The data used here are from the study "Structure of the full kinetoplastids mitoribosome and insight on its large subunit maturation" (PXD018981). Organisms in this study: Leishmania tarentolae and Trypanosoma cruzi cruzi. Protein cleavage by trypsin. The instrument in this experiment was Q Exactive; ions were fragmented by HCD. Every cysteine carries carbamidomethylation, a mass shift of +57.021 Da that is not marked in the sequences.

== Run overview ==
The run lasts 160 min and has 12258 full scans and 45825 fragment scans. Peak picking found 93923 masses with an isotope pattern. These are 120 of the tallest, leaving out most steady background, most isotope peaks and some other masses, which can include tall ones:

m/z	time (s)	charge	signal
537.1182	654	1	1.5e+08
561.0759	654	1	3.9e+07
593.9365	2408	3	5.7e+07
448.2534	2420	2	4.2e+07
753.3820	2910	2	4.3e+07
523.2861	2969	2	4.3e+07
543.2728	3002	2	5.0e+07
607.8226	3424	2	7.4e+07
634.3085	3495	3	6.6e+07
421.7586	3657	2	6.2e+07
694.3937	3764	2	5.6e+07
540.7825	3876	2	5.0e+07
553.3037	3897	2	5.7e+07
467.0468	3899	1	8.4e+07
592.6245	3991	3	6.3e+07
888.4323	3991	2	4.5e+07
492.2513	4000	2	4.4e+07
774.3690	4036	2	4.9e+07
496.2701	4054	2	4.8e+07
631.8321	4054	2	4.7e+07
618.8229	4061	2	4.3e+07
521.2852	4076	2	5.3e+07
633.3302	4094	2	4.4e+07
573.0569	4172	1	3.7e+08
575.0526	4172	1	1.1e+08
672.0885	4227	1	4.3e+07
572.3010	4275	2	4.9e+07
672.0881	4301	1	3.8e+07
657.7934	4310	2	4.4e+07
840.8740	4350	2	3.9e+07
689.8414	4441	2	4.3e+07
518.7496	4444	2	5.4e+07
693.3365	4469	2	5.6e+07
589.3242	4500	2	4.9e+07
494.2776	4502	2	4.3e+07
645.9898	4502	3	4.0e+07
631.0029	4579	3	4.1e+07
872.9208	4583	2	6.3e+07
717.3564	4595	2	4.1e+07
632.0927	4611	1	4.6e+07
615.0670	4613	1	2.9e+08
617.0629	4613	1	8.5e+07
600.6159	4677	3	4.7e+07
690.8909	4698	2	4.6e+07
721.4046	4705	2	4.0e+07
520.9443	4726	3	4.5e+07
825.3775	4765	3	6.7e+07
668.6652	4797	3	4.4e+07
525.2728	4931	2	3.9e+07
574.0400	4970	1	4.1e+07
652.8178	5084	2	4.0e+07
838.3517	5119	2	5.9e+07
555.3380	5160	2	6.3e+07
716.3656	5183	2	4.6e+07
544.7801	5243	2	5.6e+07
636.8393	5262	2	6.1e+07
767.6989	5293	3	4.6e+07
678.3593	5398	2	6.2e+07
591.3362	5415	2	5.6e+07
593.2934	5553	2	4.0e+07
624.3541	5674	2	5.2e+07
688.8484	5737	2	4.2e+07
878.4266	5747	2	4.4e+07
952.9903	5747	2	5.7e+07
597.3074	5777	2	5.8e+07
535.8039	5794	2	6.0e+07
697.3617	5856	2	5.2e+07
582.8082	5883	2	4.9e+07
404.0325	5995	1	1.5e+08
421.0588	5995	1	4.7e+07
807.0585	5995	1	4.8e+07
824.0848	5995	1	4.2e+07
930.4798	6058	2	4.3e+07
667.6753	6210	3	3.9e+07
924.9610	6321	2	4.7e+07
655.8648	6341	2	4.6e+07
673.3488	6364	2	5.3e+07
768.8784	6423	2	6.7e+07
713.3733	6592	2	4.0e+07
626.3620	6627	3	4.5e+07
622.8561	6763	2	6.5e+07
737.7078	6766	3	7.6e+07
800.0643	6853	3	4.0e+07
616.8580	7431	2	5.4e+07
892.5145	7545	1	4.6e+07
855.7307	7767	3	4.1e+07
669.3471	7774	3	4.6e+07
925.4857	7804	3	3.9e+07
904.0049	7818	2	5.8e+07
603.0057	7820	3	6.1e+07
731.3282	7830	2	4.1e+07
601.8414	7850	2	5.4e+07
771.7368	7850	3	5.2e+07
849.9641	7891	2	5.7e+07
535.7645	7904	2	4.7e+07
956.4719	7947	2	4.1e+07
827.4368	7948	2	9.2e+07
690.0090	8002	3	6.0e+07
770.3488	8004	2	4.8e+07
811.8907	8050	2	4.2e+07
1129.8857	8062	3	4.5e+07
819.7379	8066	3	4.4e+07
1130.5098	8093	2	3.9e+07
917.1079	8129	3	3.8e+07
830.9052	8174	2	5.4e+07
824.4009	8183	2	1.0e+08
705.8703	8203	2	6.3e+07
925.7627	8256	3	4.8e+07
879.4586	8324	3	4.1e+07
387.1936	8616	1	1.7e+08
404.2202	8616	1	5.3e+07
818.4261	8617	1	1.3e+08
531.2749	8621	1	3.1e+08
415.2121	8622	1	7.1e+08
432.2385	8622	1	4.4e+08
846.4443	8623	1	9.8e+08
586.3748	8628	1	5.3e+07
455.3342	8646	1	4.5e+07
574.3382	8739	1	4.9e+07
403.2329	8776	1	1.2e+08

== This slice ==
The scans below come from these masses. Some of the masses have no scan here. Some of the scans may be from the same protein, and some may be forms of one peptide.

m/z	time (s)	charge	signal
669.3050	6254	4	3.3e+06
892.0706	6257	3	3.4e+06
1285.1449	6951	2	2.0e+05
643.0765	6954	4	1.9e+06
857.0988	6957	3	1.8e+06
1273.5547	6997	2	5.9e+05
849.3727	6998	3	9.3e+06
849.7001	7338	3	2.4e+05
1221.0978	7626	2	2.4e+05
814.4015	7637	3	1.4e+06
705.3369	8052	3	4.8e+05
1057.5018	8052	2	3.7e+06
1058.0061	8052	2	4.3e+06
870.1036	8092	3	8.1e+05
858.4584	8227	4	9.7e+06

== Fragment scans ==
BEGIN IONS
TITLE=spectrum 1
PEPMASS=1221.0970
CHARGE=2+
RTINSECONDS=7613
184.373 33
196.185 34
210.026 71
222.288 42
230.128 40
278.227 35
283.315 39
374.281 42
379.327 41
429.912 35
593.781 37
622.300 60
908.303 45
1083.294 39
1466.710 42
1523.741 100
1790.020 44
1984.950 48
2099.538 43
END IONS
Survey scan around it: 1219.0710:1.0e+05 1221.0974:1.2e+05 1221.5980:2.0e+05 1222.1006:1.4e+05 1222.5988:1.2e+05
Fragment matches: 622.300: y6+ | 1466.710: y14+ | 1523.741: y15+ | 1984.950: y19+
Sequences that fit:
* AQKEGQYLGLEASLAEMSETASK - possible, 60%
* something unlisted - possible, 40%

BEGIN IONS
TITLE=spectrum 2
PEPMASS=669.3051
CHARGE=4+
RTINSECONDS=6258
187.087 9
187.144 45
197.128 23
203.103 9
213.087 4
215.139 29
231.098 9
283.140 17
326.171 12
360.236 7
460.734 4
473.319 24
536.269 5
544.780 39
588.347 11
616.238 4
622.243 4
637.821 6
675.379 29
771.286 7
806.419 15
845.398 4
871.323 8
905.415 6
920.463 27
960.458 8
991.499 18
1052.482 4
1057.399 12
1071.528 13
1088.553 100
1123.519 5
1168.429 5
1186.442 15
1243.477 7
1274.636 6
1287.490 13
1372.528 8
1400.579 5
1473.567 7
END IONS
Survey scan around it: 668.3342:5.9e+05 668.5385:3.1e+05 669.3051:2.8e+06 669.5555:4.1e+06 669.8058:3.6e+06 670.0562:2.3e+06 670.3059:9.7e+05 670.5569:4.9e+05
Fragment matches: 187.144: a2+ | 197.128: b2-H2O+ | 203.103: internal-TE-CO | 213.087: internal-TE-H2O | 215.139: b2+ | 231.098: internal-TE | 283.140: internal-PAN | 326.171: b3-H2O+ | 360.236: y3+ | 460.734: y8++ | 473.319: y4+ | 536.269: y10-NH3++ | 544.780: y10++ | 588.347: y5+ | 616.238: internal-PANMSD | 637.821: y11++ | 675.379: y6+ | 806.419: y7+ | 845.398: y15++ | 920.463: y8+ | 991.499: y9+ | 1071.528: y10-NH3+ | 1088.553: y10+ | 1274.636: y11+ | 1400.579: b12+
Sequences that fit:
* ITEWSAHCPSCAWPANMSDIGRK - confident, 99%

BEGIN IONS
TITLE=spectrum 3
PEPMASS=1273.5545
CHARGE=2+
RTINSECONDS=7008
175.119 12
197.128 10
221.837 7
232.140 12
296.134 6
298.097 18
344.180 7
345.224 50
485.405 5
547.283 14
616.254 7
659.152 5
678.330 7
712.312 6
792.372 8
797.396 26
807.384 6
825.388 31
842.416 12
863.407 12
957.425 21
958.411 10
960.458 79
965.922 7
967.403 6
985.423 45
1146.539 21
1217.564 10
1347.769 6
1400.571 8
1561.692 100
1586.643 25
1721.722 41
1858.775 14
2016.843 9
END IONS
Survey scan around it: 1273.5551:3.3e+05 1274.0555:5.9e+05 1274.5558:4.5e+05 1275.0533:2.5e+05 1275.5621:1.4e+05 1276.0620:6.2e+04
Compared with scan 2, the neutral mass is about 128.10 Da lighter. Recurring here: scan 2's b12+. Shifted by that mass: scan 2's y3+ to 232.140 (y2+ here), y4+ to 345.224 (y3+ here), y6+ to 547.283 (y5+ here), y7+ to 678.330 (y6+ here), y8+ to 792.372 (y7+ here).
Fragment matches: 175.119: y1+ | 197.128: b2-H2O+ | 232.140: y2+ | 296.134: internal-SAH | 298.097: internal-HC | 344.180: b3+ | 345.224: y3+ | 547.283: y5+ | 678.330: y6+ | 792.372: y7+ | 797.396: a7+ | 807.384: b7-H2O+ | 825.388: b7+ | 863.407: y8+ | 957.425: a8+ | 960.458: y9+ | 967.403: b8-H2O+ | 985.423: b8+ | 1146.539: y10+ | 1217.564: y11+ | 1400.571: b12+ | 1561.692: y14+ | 1586.643: b13+ | 1721.722: y15+ | 1858.775: y16+ | 2016.843: y18+
Sequences that fit:
* ITEWSAHCPSCAWPANMSDIGR - confident, 99%

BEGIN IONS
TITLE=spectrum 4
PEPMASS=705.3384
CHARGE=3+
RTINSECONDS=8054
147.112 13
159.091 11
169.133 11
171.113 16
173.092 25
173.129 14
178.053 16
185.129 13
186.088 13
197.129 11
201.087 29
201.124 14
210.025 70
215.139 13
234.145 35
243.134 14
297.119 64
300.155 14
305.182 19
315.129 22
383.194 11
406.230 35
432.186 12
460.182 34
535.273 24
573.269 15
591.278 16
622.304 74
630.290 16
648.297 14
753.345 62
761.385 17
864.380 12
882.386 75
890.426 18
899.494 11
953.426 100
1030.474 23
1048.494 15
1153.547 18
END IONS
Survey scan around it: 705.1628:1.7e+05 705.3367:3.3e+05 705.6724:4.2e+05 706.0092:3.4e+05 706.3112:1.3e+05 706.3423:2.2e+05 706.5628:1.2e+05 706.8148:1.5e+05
Fragment matches: 147.112: y1+ | 171.113: internal-LG | 173.092: internal-TA | 173.129: internal-SL-CO | 185.129: internal-LA | 186.088: internal-GQ | 201.087: internal-EA | 201.124: internal-SL | 215.139: internal-LE-CO | 234.145: y2+ | 243.134: internal-LE | 297.119: b3-H2O+ | 300.155: internal-GLE | 305.182: y3+ | 315.129: b3+ | 406.230: y4+ | 460.182: b4-H2O+ | 535.273: y5+ | 573.269: b5-H2O+ | 591.278: b5+ | 622.304: y6+ | 630.290: b6-H2O+ | 648.297: b6+ | 753.345: y7+ | 761.385: b7+ | 864.380: y8-H2O+ | 882.386: y8+ | 890.426: b8+ | 953.426: y9+ | 1048.494: b10+ | 1153.547: y11+
Sequences that fit:
* EGQYLGLEASLAEMSETASK - confident, 99%

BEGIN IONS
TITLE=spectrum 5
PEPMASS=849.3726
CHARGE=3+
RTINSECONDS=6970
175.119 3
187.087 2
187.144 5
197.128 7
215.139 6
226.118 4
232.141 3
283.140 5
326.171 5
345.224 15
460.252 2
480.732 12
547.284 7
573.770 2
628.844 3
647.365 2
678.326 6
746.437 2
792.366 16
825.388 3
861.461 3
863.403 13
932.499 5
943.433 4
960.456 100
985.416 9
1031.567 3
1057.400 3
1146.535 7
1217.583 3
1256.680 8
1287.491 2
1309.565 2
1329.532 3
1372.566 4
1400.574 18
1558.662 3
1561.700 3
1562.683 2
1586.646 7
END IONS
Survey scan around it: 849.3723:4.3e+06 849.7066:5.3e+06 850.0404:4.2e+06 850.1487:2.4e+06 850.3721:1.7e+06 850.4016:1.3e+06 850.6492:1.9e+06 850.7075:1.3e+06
Same neutral mass as scan 3, in a different charge state. The peaks in common include that scan's y5+, y6+, y7+, y8+, y9+, y10+, y11+ and y14+.
Fragment matches: 175.119: y1+ | 187.144: a2+ | 197.128: b2-H2O+ | 215.139: b2+ | 232.141: y2+ | 283.140: internal-PAN | 326.171: b3-H2O+ | 345.224: y3+ | 460.252: y4+ | 480.732: y9++ | 547.284: y5+ | 573.770: y10++ | 678.326: y6+ | 792.366: y7+ | 825.388: b7+ | 863.403: y8+ | 943.433: y9-NH3+ | 960.456: y9+ | 985.416: b8+ | 1146.535: y10+ | 1217.583: y11+ | 1329.532: b11+ | 1400.574: b12+ | 1558.662: a13+ | 1561.700: y14+ | 1586.646: b13+
Sequences that fit:
* ITEWSAHCPSCAWPANMSDIGR - confident, 99%
Probably mixed in: VSCADCPTPYSKDIEMASQPQVADVMAAAKR [z=4] - 647.365: y6+ | 746.437: y7+ | 861.461: y8+ | 932.499: y9+ | 1031.567: y10+ | 1256.680: y12+

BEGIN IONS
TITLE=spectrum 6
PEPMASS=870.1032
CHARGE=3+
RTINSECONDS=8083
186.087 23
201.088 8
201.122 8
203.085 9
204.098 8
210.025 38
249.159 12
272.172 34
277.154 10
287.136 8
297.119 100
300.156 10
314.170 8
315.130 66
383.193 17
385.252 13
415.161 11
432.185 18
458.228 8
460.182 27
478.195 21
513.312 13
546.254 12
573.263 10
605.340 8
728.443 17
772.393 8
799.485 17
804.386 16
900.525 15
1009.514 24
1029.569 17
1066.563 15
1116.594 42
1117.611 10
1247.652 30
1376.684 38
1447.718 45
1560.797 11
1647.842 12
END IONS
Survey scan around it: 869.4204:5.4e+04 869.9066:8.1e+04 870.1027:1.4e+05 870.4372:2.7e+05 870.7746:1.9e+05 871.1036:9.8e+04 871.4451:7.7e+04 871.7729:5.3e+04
Relative to scan 4, this peptide measures about 494.29 Da heavier. Recurring here: scan 4's b3+. Shifted by that mass: that scan's y2+ to 728.443 (y6+ here), y3+ to 799.485 (y7+ here), y4+ to 900.525 (y8+ here), y5+ to 1029.569 (y9+ here), y6+ to 1116.594 (y10+ here).
Fragment matches: 186.087: internal-GQ | 201.088: internal-EA | 201.122: internal-SL | 249.159: internal-YL-CO | 272.172: y2+ | 277.154: internal-YL | 287.136: a3+ | 297.119: b3-H2O+ | 300.156: internal-GLE | 314.170: internal-LEA | 315.130: b3+ | 385.252: y3+ | 460.182: b4-H2O+ | 478.195: b4+ | 513.312: y4+ | 573.263: b5-H2O+ | 728.443: y6+ | 772.393: y14-NH3++ | 799.485: y7+ | 900.525: y8+ | 1009.514: y19++ | 1029.569: y9+ | 1116.594: y10+ | 1247.652: y11+ | 1376.684: y12+ | 1447.718: y13+ | 1560.797: y14+ | 1647.842: y15+
Sequences that fit:
* EGQYLGLEASLAEMSETASKQIPR - confident, 99%

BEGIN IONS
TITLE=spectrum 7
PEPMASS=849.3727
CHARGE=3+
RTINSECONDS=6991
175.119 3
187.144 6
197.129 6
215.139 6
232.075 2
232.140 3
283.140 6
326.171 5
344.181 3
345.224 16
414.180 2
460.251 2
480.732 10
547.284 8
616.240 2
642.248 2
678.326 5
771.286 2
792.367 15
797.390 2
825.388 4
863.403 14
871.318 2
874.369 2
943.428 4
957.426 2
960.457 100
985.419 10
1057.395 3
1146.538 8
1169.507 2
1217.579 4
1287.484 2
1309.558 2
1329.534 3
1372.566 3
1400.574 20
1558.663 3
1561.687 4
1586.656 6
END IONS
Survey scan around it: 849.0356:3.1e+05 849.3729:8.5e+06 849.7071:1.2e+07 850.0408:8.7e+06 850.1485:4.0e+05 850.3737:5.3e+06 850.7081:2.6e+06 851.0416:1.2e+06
Same precursor as scan 5 and at about the same time. The peaks in common include scan 5's y6+, y7+, y8+, y9+, y9++, y10+, y11+ and y14+.
Fragment matches: 175.119: y1+ | 187.144: a2+ | 197.129: b2-H2O+ | 215.139: b2+ | 232.075: internal-CA | 232.140: y2+ | 283.140: internal-PAN | 326.171: b3-H2O+ | 344.181: b3+ | 345.224: y3+ | 414.180: internal-PANM | 460.251: y4+ | 480.732: y9++ | 547.284: y5+ | 616.240: internal-PANMSD | 678.326: y6+ | 792.367: y7+ | 797.390: a7+ | 825.388: b7+ | 863.403: y8+ | 943.428: y9-NH3+ | 957.426: a8+ | 960.457: y9+ | 985.419: b8+ | 1146.538: y10+ | 1169.507: b10+ | 1217.579: y11+ | 1329.534: b11+ | 1400.574: b12+ | 1558.663: a13+ | 1561.687: y14+ | 1586.656: b13+
Sequences that fit:
* ITEWSAHCPSCAWPANMSDIGR - confident, 99%

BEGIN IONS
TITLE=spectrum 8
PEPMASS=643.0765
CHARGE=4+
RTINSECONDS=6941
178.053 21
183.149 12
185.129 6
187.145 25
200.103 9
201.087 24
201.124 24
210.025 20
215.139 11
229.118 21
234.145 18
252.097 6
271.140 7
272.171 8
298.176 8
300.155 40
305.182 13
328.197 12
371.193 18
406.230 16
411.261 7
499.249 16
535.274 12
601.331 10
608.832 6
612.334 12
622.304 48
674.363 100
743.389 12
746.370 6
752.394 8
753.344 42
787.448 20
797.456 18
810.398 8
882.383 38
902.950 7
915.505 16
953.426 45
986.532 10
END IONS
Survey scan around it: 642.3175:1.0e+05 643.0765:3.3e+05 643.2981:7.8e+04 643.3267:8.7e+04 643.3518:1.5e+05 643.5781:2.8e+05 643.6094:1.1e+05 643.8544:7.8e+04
Compared with scan 4, this peptide measures about 455.28 Da heavier. Recurring here: that scan's y2+, y3+, y4+, y5+, y6+, y7+, y8+ and y9+.
Fragment matches: 234.145: y2+ | 300.155: internal-GLE | 305.182: y3+ | 328.197: b3+ | 371.193: internal-GLEA | 406.230: y4+ | 535.274: y5+ | 608.832: b11++ | 622.304: y6+ | 743.389: b14-H2O++ | 752.394: b14++ | 753.344: y7+ | 810.398: y16-NH3++ | 882.383: y8+ | 953.426: y9+
Sequences that fit:
* KAQKEGQYLGLEASLAEMSETASK - probable, 90%

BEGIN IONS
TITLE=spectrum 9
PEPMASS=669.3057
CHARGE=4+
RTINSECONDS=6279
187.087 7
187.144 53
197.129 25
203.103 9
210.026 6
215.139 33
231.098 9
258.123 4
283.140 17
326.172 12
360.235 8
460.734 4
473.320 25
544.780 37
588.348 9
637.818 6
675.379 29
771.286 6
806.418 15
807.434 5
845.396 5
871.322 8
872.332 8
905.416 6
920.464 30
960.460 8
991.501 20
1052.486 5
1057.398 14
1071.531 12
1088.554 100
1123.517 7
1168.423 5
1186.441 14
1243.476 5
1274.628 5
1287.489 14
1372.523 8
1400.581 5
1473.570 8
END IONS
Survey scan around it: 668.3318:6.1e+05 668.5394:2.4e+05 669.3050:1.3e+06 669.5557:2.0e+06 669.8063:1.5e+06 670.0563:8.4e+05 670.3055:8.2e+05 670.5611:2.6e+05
Same precursor as scan 2 and at about the same time. Recurring here: that scan's y8+, y8++, y9+, y10+, y10++, y11+, y11++ and y15++.
Fragment matches: 187.144: a2+ | 197.129: b2-H2O+ | 203.103: internal-TE-CO | 215.139: b2+ | 231.098: internal-TE | 258.123: internal-AW | 283.140: internal-PAN | 326.172: b3-H2O+ | 360.235: y3+ | 460.734: y8++ | 473.320: y4+ | 544.780: y10++ | 588.348: y5+ | 637.818: y11++ | 675.379: y6+ | 806.418: y7+ | 845.396: y15++ | 920.464: y8+ | 991.501: y9+ | 1071.531: y10-NH3+ | 1088.554: y10+ | 1274.628: y11+ | 1400.581: b12+
Sequences that fit:
* ITEWSAHCPSCAWPANMSDIGRK - confident, 99%

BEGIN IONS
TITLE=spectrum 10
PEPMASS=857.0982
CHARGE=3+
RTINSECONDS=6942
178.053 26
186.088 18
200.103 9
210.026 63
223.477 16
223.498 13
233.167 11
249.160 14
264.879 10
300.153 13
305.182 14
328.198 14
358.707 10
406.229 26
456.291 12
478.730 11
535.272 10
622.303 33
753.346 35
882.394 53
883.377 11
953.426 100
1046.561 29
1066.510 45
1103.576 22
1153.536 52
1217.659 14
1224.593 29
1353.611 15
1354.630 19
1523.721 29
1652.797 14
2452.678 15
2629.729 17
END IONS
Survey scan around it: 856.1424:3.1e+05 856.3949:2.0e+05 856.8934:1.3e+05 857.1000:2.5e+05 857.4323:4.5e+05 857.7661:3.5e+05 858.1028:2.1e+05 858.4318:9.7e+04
Same neutral mass as scan 8, at another charge and at about the same time. Recurring here: scan 8's b3+, y3+, y4+, y5+, y6+, y7+, y8+ and y9+.
Fragment matches: 186.088: internal-GQ | 200.103: internal-AQ | 300.153: internal-GLE | 305.182: y3+ | 328.198: b3+ | 406.229: y4+ | 456.291: b4+ | 535.272: y5+ | 622.303: y6+ | 753.346: y7+ | 882.394: y8+ | 953.426: y9+ | 1046.561: b9+ | 1066.510: y10+ | 1103.576: b10+ | 1153.536: y11+ | 1353.611: y13+ | 1523.721: y15+
Sequences that fit:
* KAQKEGQYLGLEASLAEMSETASK - confident, 99%

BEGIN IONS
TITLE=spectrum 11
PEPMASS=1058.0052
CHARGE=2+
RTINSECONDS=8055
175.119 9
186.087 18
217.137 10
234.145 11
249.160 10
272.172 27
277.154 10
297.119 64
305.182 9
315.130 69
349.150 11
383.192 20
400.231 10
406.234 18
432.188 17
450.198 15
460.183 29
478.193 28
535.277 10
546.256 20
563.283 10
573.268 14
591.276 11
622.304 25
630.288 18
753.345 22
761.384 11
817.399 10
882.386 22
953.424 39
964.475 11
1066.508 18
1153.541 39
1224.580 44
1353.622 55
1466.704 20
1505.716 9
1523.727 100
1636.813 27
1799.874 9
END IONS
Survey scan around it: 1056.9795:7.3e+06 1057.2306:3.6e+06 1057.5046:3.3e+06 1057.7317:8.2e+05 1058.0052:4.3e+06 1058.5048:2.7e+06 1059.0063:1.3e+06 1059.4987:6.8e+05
Fragment matches: 186.087: internal-GQ | 234.145: y2+ | 249.160: internal-YL-CO | 277.154: internal-YL | 297.119: b3-H2O+ | 305.182: y3+ | 315.130: b3+ | 349.150: internal-GQY | 406.234: y4+ | 450.198: a4+ | 460.183: b4-H2O+ | 478.193: b4+ | 535.277: y5+ | 563.283: a5+ | 573.268: b5-H2O+ | 591.276: b5+ | 622.304: y6+ | 630.288: b6-H2O+ | 753.345: y7+ | 761.384: b7+ | 882.386: y8+ | 953.424: y9+ | 964.475: y18++ | 1066.508: y10+ | 1153.541: y11+ | 1224.580: y12+ | 1353.622: y13+ | 1466.704: y14+ | 1505.716: y15-H2O+ | 1523.727: y15+ | 1636.813: y16+ | 1799.874: y17+
Sequences that fit:
* EGQYLGLEASLAEMSETASK selected as M+1 - confident, 99%

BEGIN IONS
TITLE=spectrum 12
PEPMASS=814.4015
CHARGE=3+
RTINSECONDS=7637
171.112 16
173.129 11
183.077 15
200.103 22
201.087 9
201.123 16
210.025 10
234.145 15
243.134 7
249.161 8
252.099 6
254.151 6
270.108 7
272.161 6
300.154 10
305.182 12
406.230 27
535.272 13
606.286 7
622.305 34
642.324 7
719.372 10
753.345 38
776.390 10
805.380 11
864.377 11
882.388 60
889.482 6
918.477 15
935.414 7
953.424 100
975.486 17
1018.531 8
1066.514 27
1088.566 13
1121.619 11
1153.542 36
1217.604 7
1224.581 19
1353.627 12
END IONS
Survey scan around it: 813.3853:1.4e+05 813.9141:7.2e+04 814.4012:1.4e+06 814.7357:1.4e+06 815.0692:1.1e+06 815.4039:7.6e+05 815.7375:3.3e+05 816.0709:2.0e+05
Relative to scan 10, this peptide measures about 128.09 Da lighter. The peaks in common include scan 10's y5+, y6+, y7+, y8+, y9+, y10+, y11+ and y13+. Moved by the same mass: scan 10's b3+ to 200.103 (b2+ here), b9+ to 918.477 (b8+ here), b10+ to 975.486 (b9+ here).
Fragment matches: 171.112: internal-LG | 173.129: internal-SL-CO | 183.077: b2-NH3+ | 200.103: b2+ | 201.087: internal-EA | 201.123: internal-SL | 234.145: y2+ | 243.134: internal-LE | 254.151: internal-ASL-H2O | 272.161: internal-ASL | 300.154: internal-GLE | 305.182: y3+ | 406.230: y4+ | 535.272: y5+ | 622.305: y6+ | 642.324: b6+ | 753.345: y7+ | 805.380: b7+ | 864.377: y8-H2O+ | 882.388: y8+ | 918.477: b8+ | 935.414: y9-H2O+ | 953.424: y9+ | 975.486: b9+ | 1066.514: y10+ | 1088.566: b10+ | 1153.542: y11+ | 1217.604: b11+ | 1224.581: y12+ | 1353.627: y13+
Sequences that fit:
* AQKEGQYLGLEASLAEMSETASK - confident, 99%

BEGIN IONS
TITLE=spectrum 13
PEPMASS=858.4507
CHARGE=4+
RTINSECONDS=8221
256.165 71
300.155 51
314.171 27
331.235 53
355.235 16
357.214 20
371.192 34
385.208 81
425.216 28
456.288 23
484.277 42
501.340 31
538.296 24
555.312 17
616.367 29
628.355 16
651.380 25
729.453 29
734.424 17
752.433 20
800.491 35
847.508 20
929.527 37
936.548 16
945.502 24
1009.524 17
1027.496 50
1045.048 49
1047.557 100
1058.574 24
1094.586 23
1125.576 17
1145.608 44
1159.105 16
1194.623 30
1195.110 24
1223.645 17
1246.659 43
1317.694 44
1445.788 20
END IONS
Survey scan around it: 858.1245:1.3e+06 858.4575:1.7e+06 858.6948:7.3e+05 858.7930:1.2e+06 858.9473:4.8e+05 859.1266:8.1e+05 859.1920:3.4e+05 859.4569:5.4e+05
Fragment matches: no ion series assigned
Sequences that fit: no confident match

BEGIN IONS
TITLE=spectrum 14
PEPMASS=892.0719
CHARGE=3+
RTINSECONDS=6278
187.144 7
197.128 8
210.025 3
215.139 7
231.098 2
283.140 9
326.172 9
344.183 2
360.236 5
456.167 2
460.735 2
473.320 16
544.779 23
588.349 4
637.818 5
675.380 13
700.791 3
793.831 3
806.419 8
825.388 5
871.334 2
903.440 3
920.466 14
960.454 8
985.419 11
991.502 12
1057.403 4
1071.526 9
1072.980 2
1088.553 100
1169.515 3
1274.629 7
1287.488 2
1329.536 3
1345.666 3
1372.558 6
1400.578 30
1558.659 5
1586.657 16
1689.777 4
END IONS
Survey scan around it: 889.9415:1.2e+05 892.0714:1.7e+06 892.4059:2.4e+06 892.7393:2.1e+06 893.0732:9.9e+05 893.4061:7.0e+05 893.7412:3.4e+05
Same neutral mass as scan 9, at another charge and at about the same time. Shared peaks include that scan's y7+, y8+, y8++, y9+, y10+, y10++, y11+ and y11++.
Fragment matches: 187.144: a2+ | 197.128: b2-H2O+ | 215.139: b2+ | 231.098: internal-TE | 283.140: internal-PAN | 326.172: b3-H2O+ | 344.183: b3+ | 360.236: y3+ | 456.167: internal-SAHC | 460.735: y8++ | 473.320: y4+ | 544.779: y10++ | 588.349: y5+ | 637.818: y11++ | 675.380: y6+ | 700.791: b12++ | 793.831: b13++ | 806.419: y7+ | 825.388: b7+ | 903.440: y8-NH3+ | 920.466: y8+ | 985.419: b8+ | 991.502: y9+ | 1071.526: y10-NH3+ | 1072.980: y19++ | 1088.553: y10+ | 1169.515: b10+ | 1274.629: y11+ | 1329.536: b11+ | 1345.666: y12+ | 1400.578: b12+ | 1558.659: a13+ | 1586.657: b13+ | 1689.777: y15+
Sequences that fit:
* ITEWSAHCPSCAWPANMSDIGRK - confident, 99%

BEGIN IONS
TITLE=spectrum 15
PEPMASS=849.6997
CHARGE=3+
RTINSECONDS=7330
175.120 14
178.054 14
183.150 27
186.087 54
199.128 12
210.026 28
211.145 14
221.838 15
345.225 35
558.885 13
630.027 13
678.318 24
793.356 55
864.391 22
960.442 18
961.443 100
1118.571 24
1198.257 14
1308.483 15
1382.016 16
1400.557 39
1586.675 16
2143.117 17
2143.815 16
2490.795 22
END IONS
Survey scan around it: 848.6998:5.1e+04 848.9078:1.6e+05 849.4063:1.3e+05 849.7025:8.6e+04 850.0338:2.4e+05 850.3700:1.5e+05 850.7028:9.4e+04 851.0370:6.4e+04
Compared with scan 7, the neutral mass is about 0.98 Da heavier. Shared peaks include that scan's b13+, y1+, y3+ and y6+. Moved by the same mass: that scan's y7+ to 793.356, y8+ to 864.391, y9+ to 961.443.
Fragment matches: 175.120: y1+ | 345.225: y3+ | 678.318: y6+ | 793.356: y7+ | 864.391: y8+ | 961.443: y9+ | 1586.675: b13+
Sequences that fit:
* ITEWSAHCPSCAWPAN[Deamidated]MSDIGR - probable, 90%

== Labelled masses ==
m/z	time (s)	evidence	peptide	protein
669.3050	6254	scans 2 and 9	ITEWSAHCPSCAWPANMSDIGRK	Treble clef zinc finger domain-containing protein (A0A640KEX0)
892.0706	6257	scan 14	ITEWSAHCPSCAWPANMSDIGRK	Treble clef zinc finger domain-containing protein (A0A640KEX0)
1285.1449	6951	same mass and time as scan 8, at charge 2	KAQKEGQYLGLEASLAEMSETASK	Treble clef zinc finger domain-containing protein (A0A640KEX0)
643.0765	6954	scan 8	KAQKEGQYLGLEASLAEMSETASK	Treble clef zinc finger domain-containing protein (A0A640KEX0)
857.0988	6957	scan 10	KAQKEGQYLGLEASLAEMSETASK	Treble clef zinc finger domain-containing protein (A0A640KEX0)
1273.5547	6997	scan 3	ITEWSAHCPSCAWPANMSDIGR	Treble clef zinc finger domain-containing protein (A0A640KEX0)
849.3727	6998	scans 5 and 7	ITEWSAHCPSCAWPANMSDIGR	Treble clef zinc finger domain-containing protein (A0A640KEX0)
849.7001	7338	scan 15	ITEWSAHCPSCAWPAN[Deamidated]MSDIGR	Treble clef zinc finger domain-containing protein (A0A640KEX0)
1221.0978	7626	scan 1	AQKEGQYLGLEASLAEMSETASK (uncertain)	Treble clef zinc finger domain-containing protein (A0A640KEX0), if the peptide is right
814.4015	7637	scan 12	AQKEGQYLGLEASLAEMSETASK	Treble clef zinc finger domain-containing protein (A0A640KEX0)
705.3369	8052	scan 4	EGQYLGLEASLAEMSETASK	Treble clef zinc finger domain-containing protein (A0A640KEX0)
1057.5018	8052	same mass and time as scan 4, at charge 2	EGQYLGLEASLAEMSETASK	Treble clef zinc finger domain-containing protein (A0A640KEX0)
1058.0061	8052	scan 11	EGQYLGLEASLAEMSETASK selected as M+1	Treble clef zinc finger domain-containing protein (A0A640KEX0)
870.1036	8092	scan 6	EGQYLGLEASLAEMSETASKQIPR	Treble clef zinc finger domain-containing protein (A0A640KEX0)
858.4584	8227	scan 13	no label	-

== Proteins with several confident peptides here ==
- Scans 2, 3, 4, 5, 6, 7, 8, 9, 10, 11, 12, 14 and 15: 6 peptides of Treble clef zinc finger domain-containing protein (LtaPh_1803400, A0A640KEX0). These scans cover residues 204-253 of its 259 residues. Scan 1 may belong here too.